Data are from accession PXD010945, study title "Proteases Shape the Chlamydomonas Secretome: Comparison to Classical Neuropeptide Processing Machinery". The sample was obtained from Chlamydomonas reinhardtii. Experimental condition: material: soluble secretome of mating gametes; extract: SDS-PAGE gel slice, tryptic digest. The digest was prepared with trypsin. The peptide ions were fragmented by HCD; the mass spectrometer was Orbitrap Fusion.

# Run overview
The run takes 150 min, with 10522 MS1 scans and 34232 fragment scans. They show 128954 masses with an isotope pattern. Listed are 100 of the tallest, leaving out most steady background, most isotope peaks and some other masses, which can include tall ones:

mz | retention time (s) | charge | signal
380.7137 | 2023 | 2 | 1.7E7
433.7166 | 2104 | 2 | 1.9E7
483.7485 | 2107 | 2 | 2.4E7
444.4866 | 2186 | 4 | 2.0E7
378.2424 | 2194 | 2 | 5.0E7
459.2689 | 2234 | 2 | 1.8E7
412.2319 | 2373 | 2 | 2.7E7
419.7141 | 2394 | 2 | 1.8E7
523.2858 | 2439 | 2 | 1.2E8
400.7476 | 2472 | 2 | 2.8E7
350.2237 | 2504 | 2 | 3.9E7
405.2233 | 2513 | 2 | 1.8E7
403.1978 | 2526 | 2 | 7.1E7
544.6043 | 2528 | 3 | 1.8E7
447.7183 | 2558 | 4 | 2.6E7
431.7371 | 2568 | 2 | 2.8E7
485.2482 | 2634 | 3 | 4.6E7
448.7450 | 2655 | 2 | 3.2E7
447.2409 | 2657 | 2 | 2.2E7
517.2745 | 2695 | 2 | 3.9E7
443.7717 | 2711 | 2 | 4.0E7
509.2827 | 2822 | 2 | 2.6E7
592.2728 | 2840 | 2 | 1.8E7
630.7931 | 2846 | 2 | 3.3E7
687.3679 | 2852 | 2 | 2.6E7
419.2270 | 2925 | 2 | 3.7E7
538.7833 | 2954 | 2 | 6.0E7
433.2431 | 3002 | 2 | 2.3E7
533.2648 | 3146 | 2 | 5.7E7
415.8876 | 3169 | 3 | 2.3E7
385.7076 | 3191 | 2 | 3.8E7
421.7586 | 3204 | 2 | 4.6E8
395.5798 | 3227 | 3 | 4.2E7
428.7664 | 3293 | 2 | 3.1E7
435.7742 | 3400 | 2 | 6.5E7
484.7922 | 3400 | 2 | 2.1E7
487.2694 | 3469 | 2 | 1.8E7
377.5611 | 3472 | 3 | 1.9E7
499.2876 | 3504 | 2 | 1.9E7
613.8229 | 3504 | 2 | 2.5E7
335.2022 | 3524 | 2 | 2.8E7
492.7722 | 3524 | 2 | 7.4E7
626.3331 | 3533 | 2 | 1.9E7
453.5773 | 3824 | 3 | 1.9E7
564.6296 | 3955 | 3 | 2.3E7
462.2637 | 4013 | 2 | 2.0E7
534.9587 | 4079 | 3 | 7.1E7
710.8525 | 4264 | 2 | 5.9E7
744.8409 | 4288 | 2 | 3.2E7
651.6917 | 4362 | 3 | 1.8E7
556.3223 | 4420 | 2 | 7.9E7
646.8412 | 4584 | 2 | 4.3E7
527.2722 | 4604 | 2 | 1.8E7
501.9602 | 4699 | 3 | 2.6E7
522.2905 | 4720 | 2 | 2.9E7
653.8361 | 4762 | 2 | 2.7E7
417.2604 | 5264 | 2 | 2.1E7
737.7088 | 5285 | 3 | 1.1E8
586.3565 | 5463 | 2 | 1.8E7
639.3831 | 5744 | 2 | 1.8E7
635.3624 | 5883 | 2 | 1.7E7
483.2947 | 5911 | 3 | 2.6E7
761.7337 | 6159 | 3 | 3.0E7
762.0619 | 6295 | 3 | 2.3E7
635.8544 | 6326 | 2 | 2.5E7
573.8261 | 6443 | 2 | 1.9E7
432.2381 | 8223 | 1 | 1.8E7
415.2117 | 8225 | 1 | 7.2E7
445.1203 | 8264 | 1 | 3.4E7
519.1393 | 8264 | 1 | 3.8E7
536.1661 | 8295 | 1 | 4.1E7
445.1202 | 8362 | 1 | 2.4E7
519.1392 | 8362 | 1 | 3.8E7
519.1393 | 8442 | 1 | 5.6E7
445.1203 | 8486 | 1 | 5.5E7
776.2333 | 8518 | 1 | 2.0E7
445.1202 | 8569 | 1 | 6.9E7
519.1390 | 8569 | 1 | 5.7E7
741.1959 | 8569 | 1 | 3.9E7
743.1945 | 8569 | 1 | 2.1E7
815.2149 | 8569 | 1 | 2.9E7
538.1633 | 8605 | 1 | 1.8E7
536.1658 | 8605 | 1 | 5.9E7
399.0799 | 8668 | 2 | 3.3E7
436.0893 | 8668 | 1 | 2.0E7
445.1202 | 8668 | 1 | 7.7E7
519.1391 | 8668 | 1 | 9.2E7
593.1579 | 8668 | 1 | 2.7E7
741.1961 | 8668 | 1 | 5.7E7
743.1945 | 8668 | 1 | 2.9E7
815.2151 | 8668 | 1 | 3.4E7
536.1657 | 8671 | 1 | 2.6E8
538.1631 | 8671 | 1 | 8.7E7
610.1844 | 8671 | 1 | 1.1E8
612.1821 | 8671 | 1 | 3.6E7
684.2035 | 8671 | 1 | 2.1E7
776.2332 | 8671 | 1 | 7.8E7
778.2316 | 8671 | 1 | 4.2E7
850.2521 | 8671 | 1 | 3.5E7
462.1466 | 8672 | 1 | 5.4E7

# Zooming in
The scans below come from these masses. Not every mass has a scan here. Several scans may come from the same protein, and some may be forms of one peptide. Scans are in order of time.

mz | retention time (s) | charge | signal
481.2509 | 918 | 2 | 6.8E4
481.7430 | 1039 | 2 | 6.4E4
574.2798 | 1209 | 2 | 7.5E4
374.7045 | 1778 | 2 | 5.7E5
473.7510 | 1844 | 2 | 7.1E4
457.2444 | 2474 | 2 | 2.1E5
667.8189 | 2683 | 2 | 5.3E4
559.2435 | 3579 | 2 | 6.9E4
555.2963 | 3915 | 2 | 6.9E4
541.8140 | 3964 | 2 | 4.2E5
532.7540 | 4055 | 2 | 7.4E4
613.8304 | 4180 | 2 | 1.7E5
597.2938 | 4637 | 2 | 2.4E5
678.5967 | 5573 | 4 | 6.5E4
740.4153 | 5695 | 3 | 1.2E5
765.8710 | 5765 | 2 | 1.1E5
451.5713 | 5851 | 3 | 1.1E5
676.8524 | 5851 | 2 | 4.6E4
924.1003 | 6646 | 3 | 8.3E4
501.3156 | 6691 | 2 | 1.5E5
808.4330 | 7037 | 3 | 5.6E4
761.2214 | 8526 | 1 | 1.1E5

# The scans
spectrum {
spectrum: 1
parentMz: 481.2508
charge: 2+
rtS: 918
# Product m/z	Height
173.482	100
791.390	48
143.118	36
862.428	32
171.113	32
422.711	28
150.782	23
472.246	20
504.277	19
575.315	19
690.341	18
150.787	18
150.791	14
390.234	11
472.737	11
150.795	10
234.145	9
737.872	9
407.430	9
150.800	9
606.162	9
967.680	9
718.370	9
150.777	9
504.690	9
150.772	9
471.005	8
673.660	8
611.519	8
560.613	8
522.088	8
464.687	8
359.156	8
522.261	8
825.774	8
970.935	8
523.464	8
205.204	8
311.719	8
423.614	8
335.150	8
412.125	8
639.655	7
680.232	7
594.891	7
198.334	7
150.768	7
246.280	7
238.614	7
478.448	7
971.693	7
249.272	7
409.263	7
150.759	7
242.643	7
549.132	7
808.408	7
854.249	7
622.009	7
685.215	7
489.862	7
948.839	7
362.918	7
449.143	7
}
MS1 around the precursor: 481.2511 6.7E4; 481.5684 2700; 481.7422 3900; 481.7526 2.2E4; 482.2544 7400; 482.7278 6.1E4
Top hit: VATDANGVSK, almost certain
From: Polyadenylate-binding protein (CHLRE_01g039300v5, A0A2K3E7A5)
Fragment ions:
ion	m/z
y2	234.145
y4	390.234
y5	504.277
y6	575.315
y7	690.341
y8	791.390
y9	862.428
b2	171.113
y9-18^2+	422.711
a2	143.118
precursor-18^2+	472.246
precursor-17^2+	472.737
internal ATDA	359.156

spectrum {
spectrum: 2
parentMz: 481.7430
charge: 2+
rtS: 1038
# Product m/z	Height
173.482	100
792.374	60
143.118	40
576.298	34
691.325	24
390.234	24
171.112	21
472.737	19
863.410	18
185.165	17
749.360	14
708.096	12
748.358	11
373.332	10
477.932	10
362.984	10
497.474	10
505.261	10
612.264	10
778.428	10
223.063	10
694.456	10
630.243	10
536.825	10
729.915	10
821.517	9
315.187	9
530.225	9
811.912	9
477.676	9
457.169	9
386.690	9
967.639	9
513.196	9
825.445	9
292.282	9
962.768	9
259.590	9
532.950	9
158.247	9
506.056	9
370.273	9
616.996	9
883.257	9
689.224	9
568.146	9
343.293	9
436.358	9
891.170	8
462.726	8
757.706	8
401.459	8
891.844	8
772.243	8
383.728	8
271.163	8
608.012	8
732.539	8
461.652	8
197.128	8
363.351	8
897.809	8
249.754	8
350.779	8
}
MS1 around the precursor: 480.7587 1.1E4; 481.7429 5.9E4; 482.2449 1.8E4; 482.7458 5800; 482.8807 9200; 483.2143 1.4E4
Compared with scan 1, this peptide measures about 0.98 Da heavier. Shared peaks include that scan's b2 and y4. Shifted by that mass: scan 1's y5 to 505.261, y6 to 576.298, y7 to 691.325, y8 to 792.374, y9 to 863.410.
Top hit: VATDAN(deam)GVSK, almost certain
From: Polyadenylate-binding protein (CHLRE_01g039300v5, A0A2K3E7A5)
Fragment ions:
ion	m/z
y4	390.234
y5	505.261
y6	576.298
y7	691.325
y8	792.374
y9	863.410
b2	171.112
b7-18	612.264
a2	143.118
precursor-18^2+	472.737

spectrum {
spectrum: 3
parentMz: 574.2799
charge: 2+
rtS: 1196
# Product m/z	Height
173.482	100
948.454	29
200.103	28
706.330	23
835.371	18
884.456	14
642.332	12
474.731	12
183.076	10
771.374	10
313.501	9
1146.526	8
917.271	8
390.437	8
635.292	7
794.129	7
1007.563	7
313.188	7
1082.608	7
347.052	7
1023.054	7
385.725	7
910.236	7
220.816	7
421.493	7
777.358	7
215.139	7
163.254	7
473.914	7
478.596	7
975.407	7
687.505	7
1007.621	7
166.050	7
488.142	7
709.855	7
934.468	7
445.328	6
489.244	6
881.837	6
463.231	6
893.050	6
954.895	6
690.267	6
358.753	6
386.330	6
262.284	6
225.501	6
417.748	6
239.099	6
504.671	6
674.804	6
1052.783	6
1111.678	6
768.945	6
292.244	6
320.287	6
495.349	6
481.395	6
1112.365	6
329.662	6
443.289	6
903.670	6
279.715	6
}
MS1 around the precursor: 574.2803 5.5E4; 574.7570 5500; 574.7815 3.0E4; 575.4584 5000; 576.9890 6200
Top hit: AQLEANM(ox)QAR, highly likely
From: Polyadenylate-binding protein (CHLRE_01g039300v5, A0A2K3E7A5)
Fragment ions:
ion	m/z
y5	635.292
y6	706.330
y7	835.371
y8	948.454
y8^2+	474.731
b2	200.103
b3	313.188
y6-64	642.332
y7-64	771.374
y8-64	884.456
b2-17	183.076

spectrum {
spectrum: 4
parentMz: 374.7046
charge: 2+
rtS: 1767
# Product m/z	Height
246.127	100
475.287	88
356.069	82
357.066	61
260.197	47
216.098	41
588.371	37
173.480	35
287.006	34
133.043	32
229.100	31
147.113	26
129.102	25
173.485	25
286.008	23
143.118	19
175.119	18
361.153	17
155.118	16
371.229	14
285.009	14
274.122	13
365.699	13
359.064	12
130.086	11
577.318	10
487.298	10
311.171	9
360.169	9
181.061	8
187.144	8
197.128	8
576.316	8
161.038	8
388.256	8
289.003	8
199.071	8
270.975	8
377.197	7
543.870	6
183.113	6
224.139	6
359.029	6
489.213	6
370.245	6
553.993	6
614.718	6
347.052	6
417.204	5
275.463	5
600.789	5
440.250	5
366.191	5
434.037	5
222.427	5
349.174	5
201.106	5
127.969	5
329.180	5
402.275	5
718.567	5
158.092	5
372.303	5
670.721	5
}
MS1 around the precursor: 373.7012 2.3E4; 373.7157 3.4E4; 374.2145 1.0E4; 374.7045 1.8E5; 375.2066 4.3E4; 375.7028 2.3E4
Top hit: C(cam)LGTGIK, more likely than not
From: Uncharacterized protein (CHLRE_02g091193v5, A0A2K3E1B8), if the peptide is right
Fragment ions:
ion	m/z
y1	147.113
y2	260.197
y5	475.287
y6	588.371
b2	274.122
b5	489.213
y1-18	129.102
y1-17	130.086
a1	133.043
a2	246.127
precursor-18^2+	365.699
precursor-17^2+	366.191
internal GTG	216.098
internal LGTG	329.180

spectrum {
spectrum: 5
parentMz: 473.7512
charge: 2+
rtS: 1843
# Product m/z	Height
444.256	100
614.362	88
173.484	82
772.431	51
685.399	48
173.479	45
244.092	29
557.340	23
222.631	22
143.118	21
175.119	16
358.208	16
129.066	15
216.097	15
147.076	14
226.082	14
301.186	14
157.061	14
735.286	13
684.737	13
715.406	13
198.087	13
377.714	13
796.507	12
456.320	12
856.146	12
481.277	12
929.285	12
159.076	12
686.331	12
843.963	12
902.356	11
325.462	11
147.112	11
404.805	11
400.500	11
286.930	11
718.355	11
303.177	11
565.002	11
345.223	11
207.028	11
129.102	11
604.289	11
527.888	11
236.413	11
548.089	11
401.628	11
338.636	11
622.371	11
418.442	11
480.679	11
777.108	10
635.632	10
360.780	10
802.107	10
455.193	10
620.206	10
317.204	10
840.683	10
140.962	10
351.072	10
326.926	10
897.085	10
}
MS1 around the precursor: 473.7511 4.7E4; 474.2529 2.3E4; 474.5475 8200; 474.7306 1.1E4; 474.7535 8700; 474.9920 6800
Top hit: SSSAGLPTAR, almost certain
From: Uncharacterized protein (CHLRE_01g059252v5, A0A2K3E8F8)
Fragment ions:
ion	m/z
y1	175.119
y4	444.256
y5	557.340
y6	614.362
y7	685.399
y8	772.431
y8-18^2+	377.714
b2-18	157.061
b3-18	244.092
a2	147.076
internal SAG-18	198.087
internal SAG	216.097

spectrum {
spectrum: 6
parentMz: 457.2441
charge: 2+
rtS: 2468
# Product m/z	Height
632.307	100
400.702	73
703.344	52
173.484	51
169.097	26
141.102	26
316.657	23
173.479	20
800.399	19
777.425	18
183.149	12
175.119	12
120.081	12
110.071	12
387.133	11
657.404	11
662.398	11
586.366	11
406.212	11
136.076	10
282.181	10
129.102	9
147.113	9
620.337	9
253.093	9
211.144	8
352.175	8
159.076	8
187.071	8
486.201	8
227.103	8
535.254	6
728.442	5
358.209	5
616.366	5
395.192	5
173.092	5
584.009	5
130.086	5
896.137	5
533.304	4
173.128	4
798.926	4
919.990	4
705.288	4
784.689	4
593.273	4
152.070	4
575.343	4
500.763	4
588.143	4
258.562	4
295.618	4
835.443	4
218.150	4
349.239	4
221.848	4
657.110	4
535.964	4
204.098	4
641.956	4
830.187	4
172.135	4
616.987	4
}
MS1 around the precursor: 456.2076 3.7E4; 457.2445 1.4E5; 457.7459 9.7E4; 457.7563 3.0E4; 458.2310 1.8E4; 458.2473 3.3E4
Top hit: LPAPEC(cam)VK, almost certain
From: glutaminase (CHLRE_03g167051v5, A0A2K3DWS8)
Fragment ions:
ion	m/z
y1	147.113
y3	406.212
y4	535.254
y5	632.307
y5^2+	316.657
y6	703.344
y6^2+	352.175
y7	800.399
y7^2+	400.702
b2	211.144
b3	282.181
y1-18	129.102
y1-17	130.086
a2	183.149
internal PA-28	141.102
internal PA	169.097
internal PE	227.103
internal PEC(cam)	387.133
internal PAPE	395.192
internal PEC(cam)V	486.201

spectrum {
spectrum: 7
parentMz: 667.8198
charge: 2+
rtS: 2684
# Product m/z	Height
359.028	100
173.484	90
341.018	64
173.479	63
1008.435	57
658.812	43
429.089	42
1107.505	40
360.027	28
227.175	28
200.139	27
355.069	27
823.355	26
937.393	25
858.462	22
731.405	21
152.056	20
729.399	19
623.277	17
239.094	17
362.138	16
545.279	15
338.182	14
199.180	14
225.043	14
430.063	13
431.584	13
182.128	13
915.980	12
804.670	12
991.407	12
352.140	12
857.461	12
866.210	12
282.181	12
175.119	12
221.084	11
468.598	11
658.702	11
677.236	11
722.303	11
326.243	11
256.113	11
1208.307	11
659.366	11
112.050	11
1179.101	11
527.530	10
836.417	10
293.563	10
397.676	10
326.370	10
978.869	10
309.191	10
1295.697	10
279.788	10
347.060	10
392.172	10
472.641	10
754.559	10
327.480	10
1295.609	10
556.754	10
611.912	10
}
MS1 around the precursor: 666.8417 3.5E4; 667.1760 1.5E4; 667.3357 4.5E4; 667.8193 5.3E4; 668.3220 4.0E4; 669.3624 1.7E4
Top hit: QVVANC(cam)SALC(cam)GR, almost certain
From: Serine hydroxymethyltransferase (CHLRE_09g411900v5, A8J4R9)
Fragment ions:
ion	m/z
y1	175.119
y3	392.172
y7	823.355
y8	937.393
y9	1008.435
y10	1107.505
y9-17	991.407
b3-18	309.191
a2	200.139
precursor-18^2+	658.812
Probable second peptide in the scan: VDM(ox)IQAIQQNR [z=2] - b3 362.138, y4 545.279, y6 729.399, y7 857.461

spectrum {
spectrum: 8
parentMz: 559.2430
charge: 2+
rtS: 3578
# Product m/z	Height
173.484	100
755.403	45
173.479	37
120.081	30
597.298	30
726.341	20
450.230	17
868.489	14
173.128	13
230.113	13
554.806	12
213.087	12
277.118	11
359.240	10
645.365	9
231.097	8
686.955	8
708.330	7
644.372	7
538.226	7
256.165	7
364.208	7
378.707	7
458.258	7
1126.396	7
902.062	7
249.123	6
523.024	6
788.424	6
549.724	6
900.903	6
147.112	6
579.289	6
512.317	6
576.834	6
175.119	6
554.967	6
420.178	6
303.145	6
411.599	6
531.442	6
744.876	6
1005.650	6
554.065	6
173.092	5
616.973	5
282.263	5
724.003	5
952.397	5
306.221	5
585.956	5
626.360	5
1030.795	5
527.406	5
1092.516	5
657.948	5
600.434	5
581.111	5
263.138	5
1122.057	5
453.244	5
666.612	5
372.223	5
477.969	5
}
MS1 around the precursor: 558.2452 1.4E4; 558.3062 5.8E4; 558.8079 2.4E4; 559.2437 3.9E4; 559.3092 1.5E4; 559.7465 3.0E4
Top hit: EDFEFSTSR, almost certain
From: Peptidyl-prolyl cis-trans isomerase (CHLRE_07g350400v5, A0A2K3DL91)
Fragment ions:
ion	m/z
y1	175.119
y4	450.230
y5	597.298
y6	726.341
y5-18	579.289
y6-18	708.330
imm F	120.081

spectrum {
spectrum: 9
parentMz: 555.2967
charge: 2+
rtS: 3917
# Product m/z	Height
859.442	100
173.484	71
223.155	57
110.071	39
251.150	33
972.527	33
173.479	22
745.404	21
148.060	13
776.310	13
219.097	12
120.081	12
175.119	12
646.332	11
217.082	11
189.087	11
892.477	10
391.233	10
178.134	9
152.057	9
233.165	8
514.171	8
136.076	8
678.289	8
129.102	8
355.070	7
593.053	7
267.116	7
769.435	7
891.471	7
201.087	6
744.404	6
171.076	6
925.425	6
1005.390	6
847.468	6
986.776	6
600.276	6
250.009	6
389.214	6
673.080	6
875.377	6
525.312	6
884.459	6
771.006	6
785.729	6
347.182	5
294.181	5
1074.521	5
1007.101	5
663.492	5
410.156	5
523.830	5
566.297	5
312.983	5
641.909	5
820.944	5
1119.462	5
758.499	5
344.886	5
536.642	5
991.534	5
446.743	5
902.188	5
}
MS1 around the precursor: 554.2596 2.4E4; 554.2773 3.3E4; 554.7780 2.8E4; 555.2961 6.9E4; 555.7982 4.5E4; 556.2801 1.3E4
Top hit: no reliable match

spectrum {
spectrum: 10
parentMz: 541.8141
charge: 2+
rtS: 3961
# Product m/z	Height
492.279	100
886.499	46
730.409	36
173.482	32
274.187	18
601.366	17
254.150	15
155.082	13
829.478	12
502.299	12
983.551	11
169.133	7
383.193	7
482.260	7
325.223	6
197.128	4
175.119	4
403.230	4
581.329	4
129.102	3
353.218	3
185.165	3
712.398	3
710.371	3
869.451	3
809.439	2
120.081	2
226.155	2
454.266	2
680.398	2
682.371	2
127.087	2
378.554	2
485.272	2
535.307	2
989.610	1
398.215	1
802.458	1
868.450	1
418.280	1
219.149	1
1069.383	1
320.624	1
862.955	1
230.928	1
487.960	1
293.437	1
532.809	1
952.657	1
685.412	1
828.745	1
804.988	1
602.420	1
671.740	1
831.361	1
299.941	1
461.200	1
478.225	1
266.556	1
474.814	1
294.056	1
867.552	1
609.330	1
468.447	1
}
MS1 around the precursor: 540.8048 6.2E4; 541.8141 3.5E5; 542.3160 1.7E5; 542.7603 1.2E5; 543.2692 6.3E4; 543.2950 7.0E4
Top hit: VPGVEVVEVR, almost certain
From: glutaminase (CHLRE_03g167051v5, A0A2K3DWS8)
Fragment ions:
ion	m/z
y1	175.119
y2	274.187
y3	403.230
y4	502.299
y5	601.366
y6	730.409
y7	829.478
y8	886.499
y9	983.551
y9^2+	492.279
b2	197.128
b3	254.150
b4	353.218
b5	482.260
b6	581.329
b7	680.398
b8	809.439
y4-17	485.272
y6-18	712.398
a2	169.133
a3	226.155
a4	325.223
a5	454.266
precursor-18^2+	532.809
internal PG-28	127.087
internal PG	155.082
internal PGVE	383.193

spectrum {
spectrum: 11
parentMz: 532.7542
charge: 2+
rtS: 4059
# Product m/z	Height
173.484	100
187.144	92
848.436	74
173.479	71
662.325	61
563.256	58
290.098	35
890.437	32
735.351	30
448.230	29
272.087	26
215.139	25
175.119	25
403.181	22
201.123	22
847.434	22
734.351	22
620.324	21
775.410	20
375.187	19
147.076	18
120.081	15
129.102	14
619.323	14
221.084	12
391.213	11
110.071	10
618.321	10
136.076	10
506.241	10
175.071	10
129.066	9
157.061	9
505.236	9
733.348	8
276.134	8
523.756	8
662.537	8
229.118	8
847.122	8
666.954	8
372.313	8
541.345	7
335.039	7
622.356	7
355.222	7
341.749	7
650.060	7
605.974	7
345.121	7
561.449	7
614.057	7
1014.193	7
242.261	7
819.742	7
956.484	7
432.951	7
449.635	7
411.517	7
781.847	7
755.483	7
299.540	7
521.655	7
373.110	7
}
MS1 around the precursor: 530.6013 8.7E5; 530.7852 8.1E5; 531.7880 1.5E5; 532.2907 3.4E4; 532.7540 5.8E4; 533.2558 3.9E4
Top hit: SSDLVDSWR, almost certain
From: CSL protein (CSL, A0A1Z4F5T9)
Fragment ions:
ion	m/z
y1	175.119
y3	448.230
y4	563.256
y5	662.325
y6	775.410
y7	890.437
b2	175.071
b3	290.098
b4	403.181
b2-18	157.061
b3-18	272.087
a2	147.076
a4	375.187

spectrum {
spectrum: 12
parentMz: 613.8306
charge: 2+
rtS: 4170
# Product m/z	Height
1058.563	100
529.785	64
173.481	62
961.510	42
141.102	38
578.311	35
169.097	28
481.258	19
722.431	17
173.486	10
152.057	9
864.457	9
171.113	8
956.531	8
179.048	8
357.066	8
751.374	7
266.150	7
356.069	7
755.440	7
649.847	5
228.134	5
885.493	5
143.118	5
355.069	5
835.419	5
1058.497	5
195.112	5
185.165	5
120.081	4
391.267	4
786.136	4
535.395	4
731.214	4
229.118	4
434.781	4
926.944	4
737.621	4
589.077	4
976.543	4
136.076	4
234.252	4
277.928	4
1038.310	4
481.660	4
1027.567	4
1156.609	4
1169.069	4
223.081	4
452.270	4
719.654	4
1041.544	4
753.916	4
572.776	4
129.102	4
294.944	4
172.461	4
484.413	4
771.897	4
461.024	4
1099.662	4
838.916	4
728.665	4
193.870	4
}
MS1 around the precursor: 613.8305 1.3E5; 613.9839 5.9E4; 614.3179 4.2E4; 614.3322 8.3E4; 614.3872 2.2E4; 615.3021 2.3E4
Top hit: APPPLYENLGR, almost certain
From: glutaminase (CHLRE_03g167051v5, A0A2K3DWS8)
Fragment ions:
ion	m/z
y6	751.374
y7	864.457
y8	961.510
y8^2+	481.258
y9	1058.563
y9^2+	529.785
y10^2+	578.311
b2	169.097
b3	266.150
y9-17	1041.544
a2	141.102
internal PP	195.112
imm Y	136.076
Probable second peptide in the scan: VAGADGAAAEAAYPHSLLR [z=3] - b2 171.113, b3 228.134, y6 722.431, y7 885.493, y8 956.531, y9 1027.567, y10 1156.609

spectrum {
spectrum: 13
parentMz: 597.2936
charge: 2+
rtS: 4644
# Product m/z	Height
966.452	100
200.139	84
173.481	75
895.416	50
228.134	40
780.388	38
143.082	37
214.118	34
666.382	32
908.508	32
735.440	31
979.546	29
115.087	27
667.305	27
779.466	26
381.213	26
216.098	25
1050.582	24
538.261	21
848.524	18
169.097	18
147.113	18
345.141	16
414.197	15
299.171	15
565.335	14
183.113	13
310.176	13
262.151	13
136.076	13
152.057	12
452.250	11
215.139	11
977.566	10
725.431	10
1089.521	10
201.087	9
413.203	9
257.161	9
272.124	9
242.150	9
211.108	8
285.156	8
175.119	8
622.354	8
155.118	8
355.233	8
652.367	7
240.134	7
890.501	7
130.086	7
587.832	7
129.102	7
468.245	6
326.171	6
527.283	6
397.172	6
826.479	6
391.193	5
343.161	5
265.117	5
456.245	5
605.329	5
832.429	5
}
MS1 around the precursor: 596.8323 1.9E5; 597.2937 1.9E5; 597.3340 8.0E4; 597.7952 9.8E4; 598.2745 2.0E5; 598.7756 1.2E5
Top hit: NLADLEFESR, almost certain
From: Uncharacterized protein (CHLRE_17g709950v5, A0A2K3CPK4)
Fragment ions:
ion	m/z
y1	175.119
y2	262.151
y3	391.193
y4	538.261
y5	667.305
y6	780.388
y7	895.416
y8	966.452
b2	228.134
b3	299.171
b4	414.197
b5	527.283
b2-17	211.108
b4-17	397.172
a2	200.139

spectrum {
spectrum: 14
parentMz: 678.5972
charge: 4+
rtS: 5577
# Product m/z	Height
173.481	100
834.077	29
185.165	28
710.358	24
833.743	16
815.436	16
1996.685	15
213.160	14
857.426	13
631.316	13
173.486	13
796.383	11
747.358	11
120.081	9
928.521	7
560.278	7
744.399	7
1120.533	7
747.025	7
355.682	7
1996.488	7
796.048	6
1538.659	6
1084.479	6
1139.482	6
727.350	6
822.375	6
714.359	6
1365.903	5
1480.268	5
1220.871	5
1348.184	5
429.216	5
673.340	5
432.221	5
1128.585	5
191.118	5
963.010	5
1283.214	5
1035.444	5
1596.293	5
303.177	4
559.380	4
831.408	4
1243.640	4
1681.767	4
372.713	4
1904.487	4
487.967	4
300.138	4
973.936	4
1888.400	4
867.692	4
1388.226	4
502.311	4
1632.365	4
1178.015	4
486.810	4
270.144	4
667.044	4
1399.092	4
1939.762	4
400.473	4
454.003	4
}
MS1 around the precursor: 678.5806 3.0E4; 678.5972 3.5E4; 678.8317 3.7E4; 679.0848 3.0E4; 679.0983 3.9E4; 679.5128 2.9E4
Top hit: LVLFGDEEHEATKENALALAQEAGR, highly likely
From: Uncharacterized protein (CHLRE_17g709950v5, A0A2K3CPK4)
Fragment ions:
ion	m/z
y3	303.177
y4	432.221
y5	560.278
y6	631.316
y7	744.399
y8	815.436
y9	928.521
y21^3+	747.025
y22^3+	796.048
y23^3+	833.743
b2	213.160
a2	185.165
imm F	120.081
y21^3+ iso1	747.358
y22^3+ iso1	796.383
y23^3+ iso1	834.077

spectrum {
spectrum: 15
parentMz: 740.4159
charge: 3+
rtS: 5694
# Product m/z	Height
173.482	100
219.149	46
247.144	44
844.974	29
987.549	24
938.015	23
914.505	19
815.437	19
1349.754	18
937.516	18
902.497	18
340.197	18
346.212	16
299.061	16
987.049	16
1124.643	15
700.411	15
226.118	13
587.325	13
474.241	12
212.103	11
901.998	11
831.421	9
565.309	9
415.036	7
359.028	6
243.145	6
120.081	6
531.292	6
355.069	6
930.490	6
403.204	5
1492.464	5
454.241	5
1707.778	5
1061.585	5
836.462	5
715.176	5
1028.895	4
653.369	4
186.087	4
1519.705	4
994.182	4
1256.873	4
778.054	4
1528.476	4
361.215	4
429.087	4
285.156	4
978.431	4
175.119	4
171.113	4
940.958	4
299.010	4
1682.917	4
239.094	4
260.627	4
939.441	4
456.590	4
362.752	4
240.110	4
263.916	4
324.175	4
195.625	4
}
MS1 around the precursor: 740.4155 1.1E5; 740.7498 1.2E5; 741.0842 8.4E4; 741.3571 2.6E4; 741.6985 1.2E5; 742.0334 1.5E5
Top hit: VFVANPNKPQPIVDILANNR, almost certain
From: Uncharacterized protein (CHLRE_17g709950v5, A0A2K3CPK4)
Fragment ions:
ion	m/z
y1	175.119
y3	403.204
y4	474.241
y5	587.325
y6	700.411
y7	815.437
y8	914.505
y10	1124.643
y12	1349.754
y15^2+	844.974
y16^2+	901.998
y17^2+	937.516
y18^2+	987.049
b2	247.144
b3	346.212
b5	531.292
b12^2+	653.369
y15-17^2+	836.462
a2	219.149
internal VA	171.113
internal AN	186.087
internal NP	212.103
internal PQ	226.118
internal NK	243.145
internal VAN	285.156
internal PNK	340.197
internal NPNK	454.241
internal PNKPQ	565.309
imm F	120.081
y16^2+ iso1	902.497
y17^2+ iso1	938.015
y18^2+ iso1	987.549

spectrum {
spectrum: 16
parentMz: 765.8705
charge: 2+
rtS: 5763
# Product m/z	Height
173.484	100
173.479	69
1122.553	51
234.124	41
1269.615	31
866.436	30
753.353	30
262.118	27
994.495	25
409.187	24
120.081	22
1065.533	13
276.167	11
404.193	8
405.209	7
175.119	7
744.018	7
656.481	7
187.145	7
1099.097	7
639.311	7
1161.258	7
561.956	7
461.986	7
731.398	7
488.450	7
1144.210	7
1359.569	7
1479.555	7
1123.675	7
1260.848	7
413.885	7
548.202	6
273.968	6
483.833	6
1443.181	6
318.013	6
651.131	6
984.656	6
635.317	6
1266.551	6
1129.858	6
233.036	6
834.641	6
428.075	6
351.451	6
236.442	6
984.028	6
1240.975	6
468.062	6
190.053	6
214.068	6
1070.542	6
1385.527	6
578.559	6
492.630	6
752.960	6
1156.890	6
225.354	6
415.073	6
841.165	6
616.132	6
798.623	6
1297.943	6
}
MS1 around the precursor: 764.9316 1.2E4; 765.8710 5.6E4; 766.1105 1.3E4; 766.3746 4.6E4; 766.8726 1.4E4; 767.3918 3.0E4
Top hit: NFFGAQINSFETR, almost certain
From: glutaminase (CHLRE_03g167051v5, A0A2K3DWS8)
Fragment ions:
ion	m/z
y1	175.119
y2	276.167
y3	405.209
y5	639.311
y6	753.353
y7	866.436
y8	994.495
y9	1065.533
y10	1122.553
y11	1269.615
y11^2+	635.317
b2	262.118
b3	409.187
a2	234.124
internal FGAQ	404.193
imm F	120.081

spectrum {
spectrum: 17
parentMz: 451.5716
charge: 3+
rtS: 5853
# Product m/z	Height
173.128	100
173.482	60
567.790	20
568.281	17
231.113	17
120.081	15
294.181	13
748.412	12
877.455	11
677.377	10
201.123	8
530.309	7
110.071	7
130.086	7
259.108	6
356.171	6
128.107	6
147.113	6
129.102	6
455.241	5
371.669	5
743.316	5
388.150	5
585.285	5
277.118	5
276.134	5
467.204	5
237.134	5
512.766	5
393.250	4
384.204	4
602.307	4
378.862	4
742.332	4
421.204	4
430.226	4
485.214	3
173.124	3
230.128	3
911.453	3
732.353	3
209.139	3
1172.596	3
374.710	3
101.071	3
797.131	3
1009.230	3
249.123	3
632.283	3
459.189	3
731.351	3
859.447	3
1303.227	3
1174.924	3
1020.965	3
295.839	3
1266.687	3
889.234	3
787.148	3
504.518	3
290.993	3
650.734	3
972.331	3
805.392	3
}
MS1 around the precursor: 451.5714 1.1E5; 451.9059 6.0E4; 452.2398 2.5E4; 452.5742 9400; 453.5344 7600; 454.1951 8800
Top hit: SIQFEAFHVFK, almost certain
From: Uncharacterized protein (CHLRE_17g709950v5, A0A2K3CPK4)
Fragment ions:
ion	m/z
y1	147.113
y2	294.181
y3	393.250
y4	530.309
y5	677.377
y6	748.412
y6^2+	374.710
y7	877.455
y8^2+	512.766
b2	201.123
y1-18	129.102
y1-17	130.086
y7-18	859.447
y7-18^2+	430.226
y9-18^2+	567.790
y9-17^2+	568.281
b7-18	805.392
a2	173.128
internal HV-28	209.139
internal HV	237.134
internal FE-28	249.123
internal FE-18	259.108
internal QF	276.134
internal FE	277.118
internal AFH	356.171
internal FHV	384.204
internal AFHV	455.241
internal EAFH	485.214
imm Q	101.071
imm H	110.071
imm F	120.081

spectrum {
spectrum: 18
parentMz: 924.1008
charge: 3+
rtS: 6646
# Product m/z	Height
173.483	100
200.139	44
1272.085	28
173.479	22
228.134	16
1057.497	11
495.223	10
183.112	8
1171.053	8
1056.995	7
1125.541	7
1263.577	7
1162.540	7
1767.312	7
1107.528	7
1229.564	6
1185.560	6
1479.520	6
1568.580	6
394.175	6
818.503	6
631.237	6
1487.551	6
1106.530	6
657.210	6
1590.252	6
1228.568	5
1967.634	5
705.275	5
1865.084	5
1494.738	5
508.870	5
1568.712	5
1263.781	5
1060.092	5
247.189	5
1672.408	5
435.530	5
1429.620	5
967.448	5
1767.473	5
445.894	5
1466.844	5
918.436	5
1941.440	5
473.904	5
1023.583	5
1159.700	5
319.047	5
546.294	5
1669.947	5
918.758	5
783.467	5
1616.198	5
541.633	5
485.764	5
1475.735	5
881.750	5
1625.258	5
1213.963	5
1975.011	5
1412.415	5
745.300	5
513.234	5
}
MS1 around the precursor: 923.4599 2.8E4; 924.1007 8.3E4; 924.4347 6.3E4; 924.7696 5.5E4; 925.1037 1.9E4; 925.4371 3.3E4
Top hit: NLSDEVDDDALRELFANSGTITSC(cam)K, highly likely
From: Polyadenylate-binding protein (CHLRE_01g039300v5, A0A2K3E7A5)
Fragment ions:
ion	m/z
y3	394.175
y4	495.223
y9	967.448
y11	1185.560
y19^2+	1056.995
y20^2+	1106.530
y21^2+	1171.053
y22^2+	1228.568
y23^2+	1272.085
b2	228.134
y21-17^2+	1162.540
y23-17^2+	1263.577
b14-17	1568.712
a2	200.139
y19^2+ iso1	1057.497

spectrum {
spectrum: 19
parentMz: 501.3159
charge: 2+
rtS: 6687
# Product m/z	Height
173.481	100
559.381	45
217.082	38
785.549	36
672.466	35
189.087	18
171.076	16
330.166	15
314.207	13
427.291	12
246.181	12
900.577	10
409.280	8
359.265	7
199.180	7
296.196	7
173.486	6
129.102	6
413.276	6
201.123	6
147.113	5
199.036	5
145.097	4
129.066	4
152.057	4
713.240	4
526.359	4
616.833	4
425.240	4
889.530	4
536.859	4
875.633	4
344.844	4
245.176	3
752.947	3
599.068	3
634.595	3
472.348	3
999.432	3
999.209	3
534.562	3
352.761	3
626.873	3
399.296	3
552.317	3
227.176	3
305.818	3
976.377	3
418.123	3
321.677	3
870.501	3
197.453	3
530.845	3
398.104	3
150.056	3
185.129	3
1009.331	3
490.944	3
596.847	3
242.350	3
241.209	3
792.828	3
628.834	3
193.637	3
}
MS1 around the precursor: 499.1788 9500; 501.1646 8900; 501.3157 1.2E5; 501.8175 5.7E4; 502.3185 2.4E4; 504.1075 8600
Top hit: TDLLSLIVK, almost certain
From: Uncharacterized protein (CHLRE_17g709950v5, A0A2K3CPK4)
Fragment ions:
ion	m/z
y1	147.113
y2	246.181
y3	359.265
y4	472.348
y5	559.381
y6	672.466
y7	785.549
y8	900.577
b2	217.082
b3	330.166
y1-18	129.102
b4-18	425.240
a2	189.087
internal LL-28	199.180
internal LS	201.123
internal LL	227.176
internal LLS-18	296.196
internal LLS	314.207
internal SLIV	413.276
internal LLSL	427.291

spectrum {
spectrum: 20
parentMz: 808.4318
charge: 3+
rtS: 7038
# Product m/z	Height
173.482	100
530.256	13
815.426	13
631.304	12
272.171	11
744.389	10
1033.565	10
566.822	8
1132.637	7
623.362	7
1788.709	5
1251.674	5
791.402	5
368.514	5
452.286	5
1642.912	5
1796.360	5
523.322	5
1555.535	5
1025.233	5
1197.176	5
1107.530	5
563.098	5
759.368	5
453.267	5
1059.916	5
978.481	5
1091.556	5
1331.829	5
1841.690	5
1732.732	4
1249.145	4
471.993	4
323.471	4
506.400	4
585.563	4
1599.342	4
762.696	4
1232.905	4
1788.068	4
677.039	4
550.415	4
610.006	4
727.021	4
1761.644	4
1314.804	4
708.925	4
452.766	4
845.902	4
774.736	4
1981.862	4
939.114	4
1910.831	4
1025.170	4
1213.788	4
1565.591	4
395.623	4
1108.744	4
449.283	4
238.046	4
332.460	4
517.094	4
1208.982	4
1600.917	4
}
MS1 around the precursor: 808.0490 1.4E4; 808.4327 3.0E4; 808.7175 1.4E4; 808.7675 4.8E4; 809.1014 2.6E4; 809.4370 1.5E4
Top hit: APAVLAAGPGVEVLAEYALTPEER, highly likely
From: glutaminase (CHLRE_03g167051v5, A0A2K3DWS8)
Fragment ions:
ion	m/z
y4	530.256
y5	631.304
y6	744.389
y7	815.426
y8	978.481
y9	1107.530
b5	452.286
b6	523.322
b12	1033.565
b13	1132.637

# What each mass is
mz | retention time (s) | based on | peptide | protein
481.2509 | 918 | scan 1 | VATDANGVSK | Polyadenylate-binding protein (A0A2K3E7A5)
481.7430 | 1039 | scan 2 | VATDAN(deam)GVSK | Polyadenylate-binding protein (A0A2K3E7A5)
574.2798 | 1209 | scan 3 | AQLEANM(ox)QAR | Polyadenylate-binding protein (A0A2K3E7A5)
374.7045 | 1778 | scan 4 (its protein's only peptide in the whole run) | C(cam)LGTGIK (uncertain) | Uncharacterized protein (A0A2K3E1B8), if the peptide is right (rests on one peptide)
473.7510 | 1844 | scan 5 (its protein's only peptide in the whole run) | SSSAGLPTAR | Uncharacterized protein (A0A2K3E8F8) (rests on one peptide)
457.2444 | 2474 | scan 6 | LPAPEC(cam)VK | glutaminase (A0A2K3DWS8)
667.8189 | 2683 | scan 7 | QVVANC(cam)SALC(cam)GR | Serine hydroxymethyltransferase (A8J4R9)
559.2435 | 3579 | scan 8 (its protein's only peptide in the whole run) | EDFEFSTSR | Peptidyl-prolyl cis-trans isomerase (A0A2K3DL91) (rests on one peptide)
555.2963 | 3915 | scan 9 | not assigned | -
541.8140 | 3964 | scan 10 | VPGVEVVEVR | glutaminase (A0A2K3DWS8)
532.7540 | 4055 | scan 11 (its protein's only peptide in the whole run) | SSDLVDSWR | CSL (rests on one peptide)
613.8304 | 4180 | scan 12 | APPPLYENLGR | glutaminase (A0A2K3DWS8)
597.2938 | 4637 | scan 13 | NLADLEFESR | Uncharacterized protein (A0A2K3CPK4)
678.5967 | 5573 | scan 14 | LVLFGDEEHEATKENALALAQEAGR | Uncharacterized protein (A0A2K3CPK4)
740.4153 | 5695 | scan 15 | VFVANPNKPQPIVDILANNR | Uncharacterized protein (A0A2K3CPK4)
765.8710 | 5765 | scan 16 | NFFGAQINSFETR | glutaminase (A0A2K3DWS8)
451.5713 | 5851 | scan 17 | SIQFEAFHVFK | Uncharacterized protein (A0A2K3CPK4)
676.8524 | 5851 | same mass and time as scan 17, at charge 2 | SIQFEAFHVFK | Uncharacterized protein (A0A2K3CPK4)
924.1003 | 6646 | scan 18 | NLSDEVDDDALRELFANSGTITSC(cam)K | Polyadenylate-binding protein (A0A2K3E7A5)
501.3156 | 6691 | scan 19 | TDLLSLIVK | Uncharacterized protein (A0A2K3CPK4)
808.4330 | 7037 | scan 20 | APAVLAAGPGVEVLAEYALTPEER | glutaminase (A0A2K3DWS8)
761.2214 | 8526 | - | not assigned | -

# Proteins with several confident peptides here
- Scans 1, 2, 3 and 18: 3 peptides of Polyadenylate-binding protein (CHLRE_01g039300v5, A0A2K3E7A5). These scans cover residues 145-154, 312-336 and 389-398 of its 657 residues.
- Scans 6, 10, 12, 16 and 20: 5 peptides of glutaminase (CHLRE_03g167051v5, A0A2K3DWS8). These scans cover residues 33-42, 121-141, 156-179 and 233-243 of its 264 residues.
- Scans 13, 14, 15, 17 and 19: 5 peptides of Uncharacterized protein (CHLRE_17g709950v5, A0A2K3CPK4). These scans cover residues 60-103 and 278-308 of its 382 residues.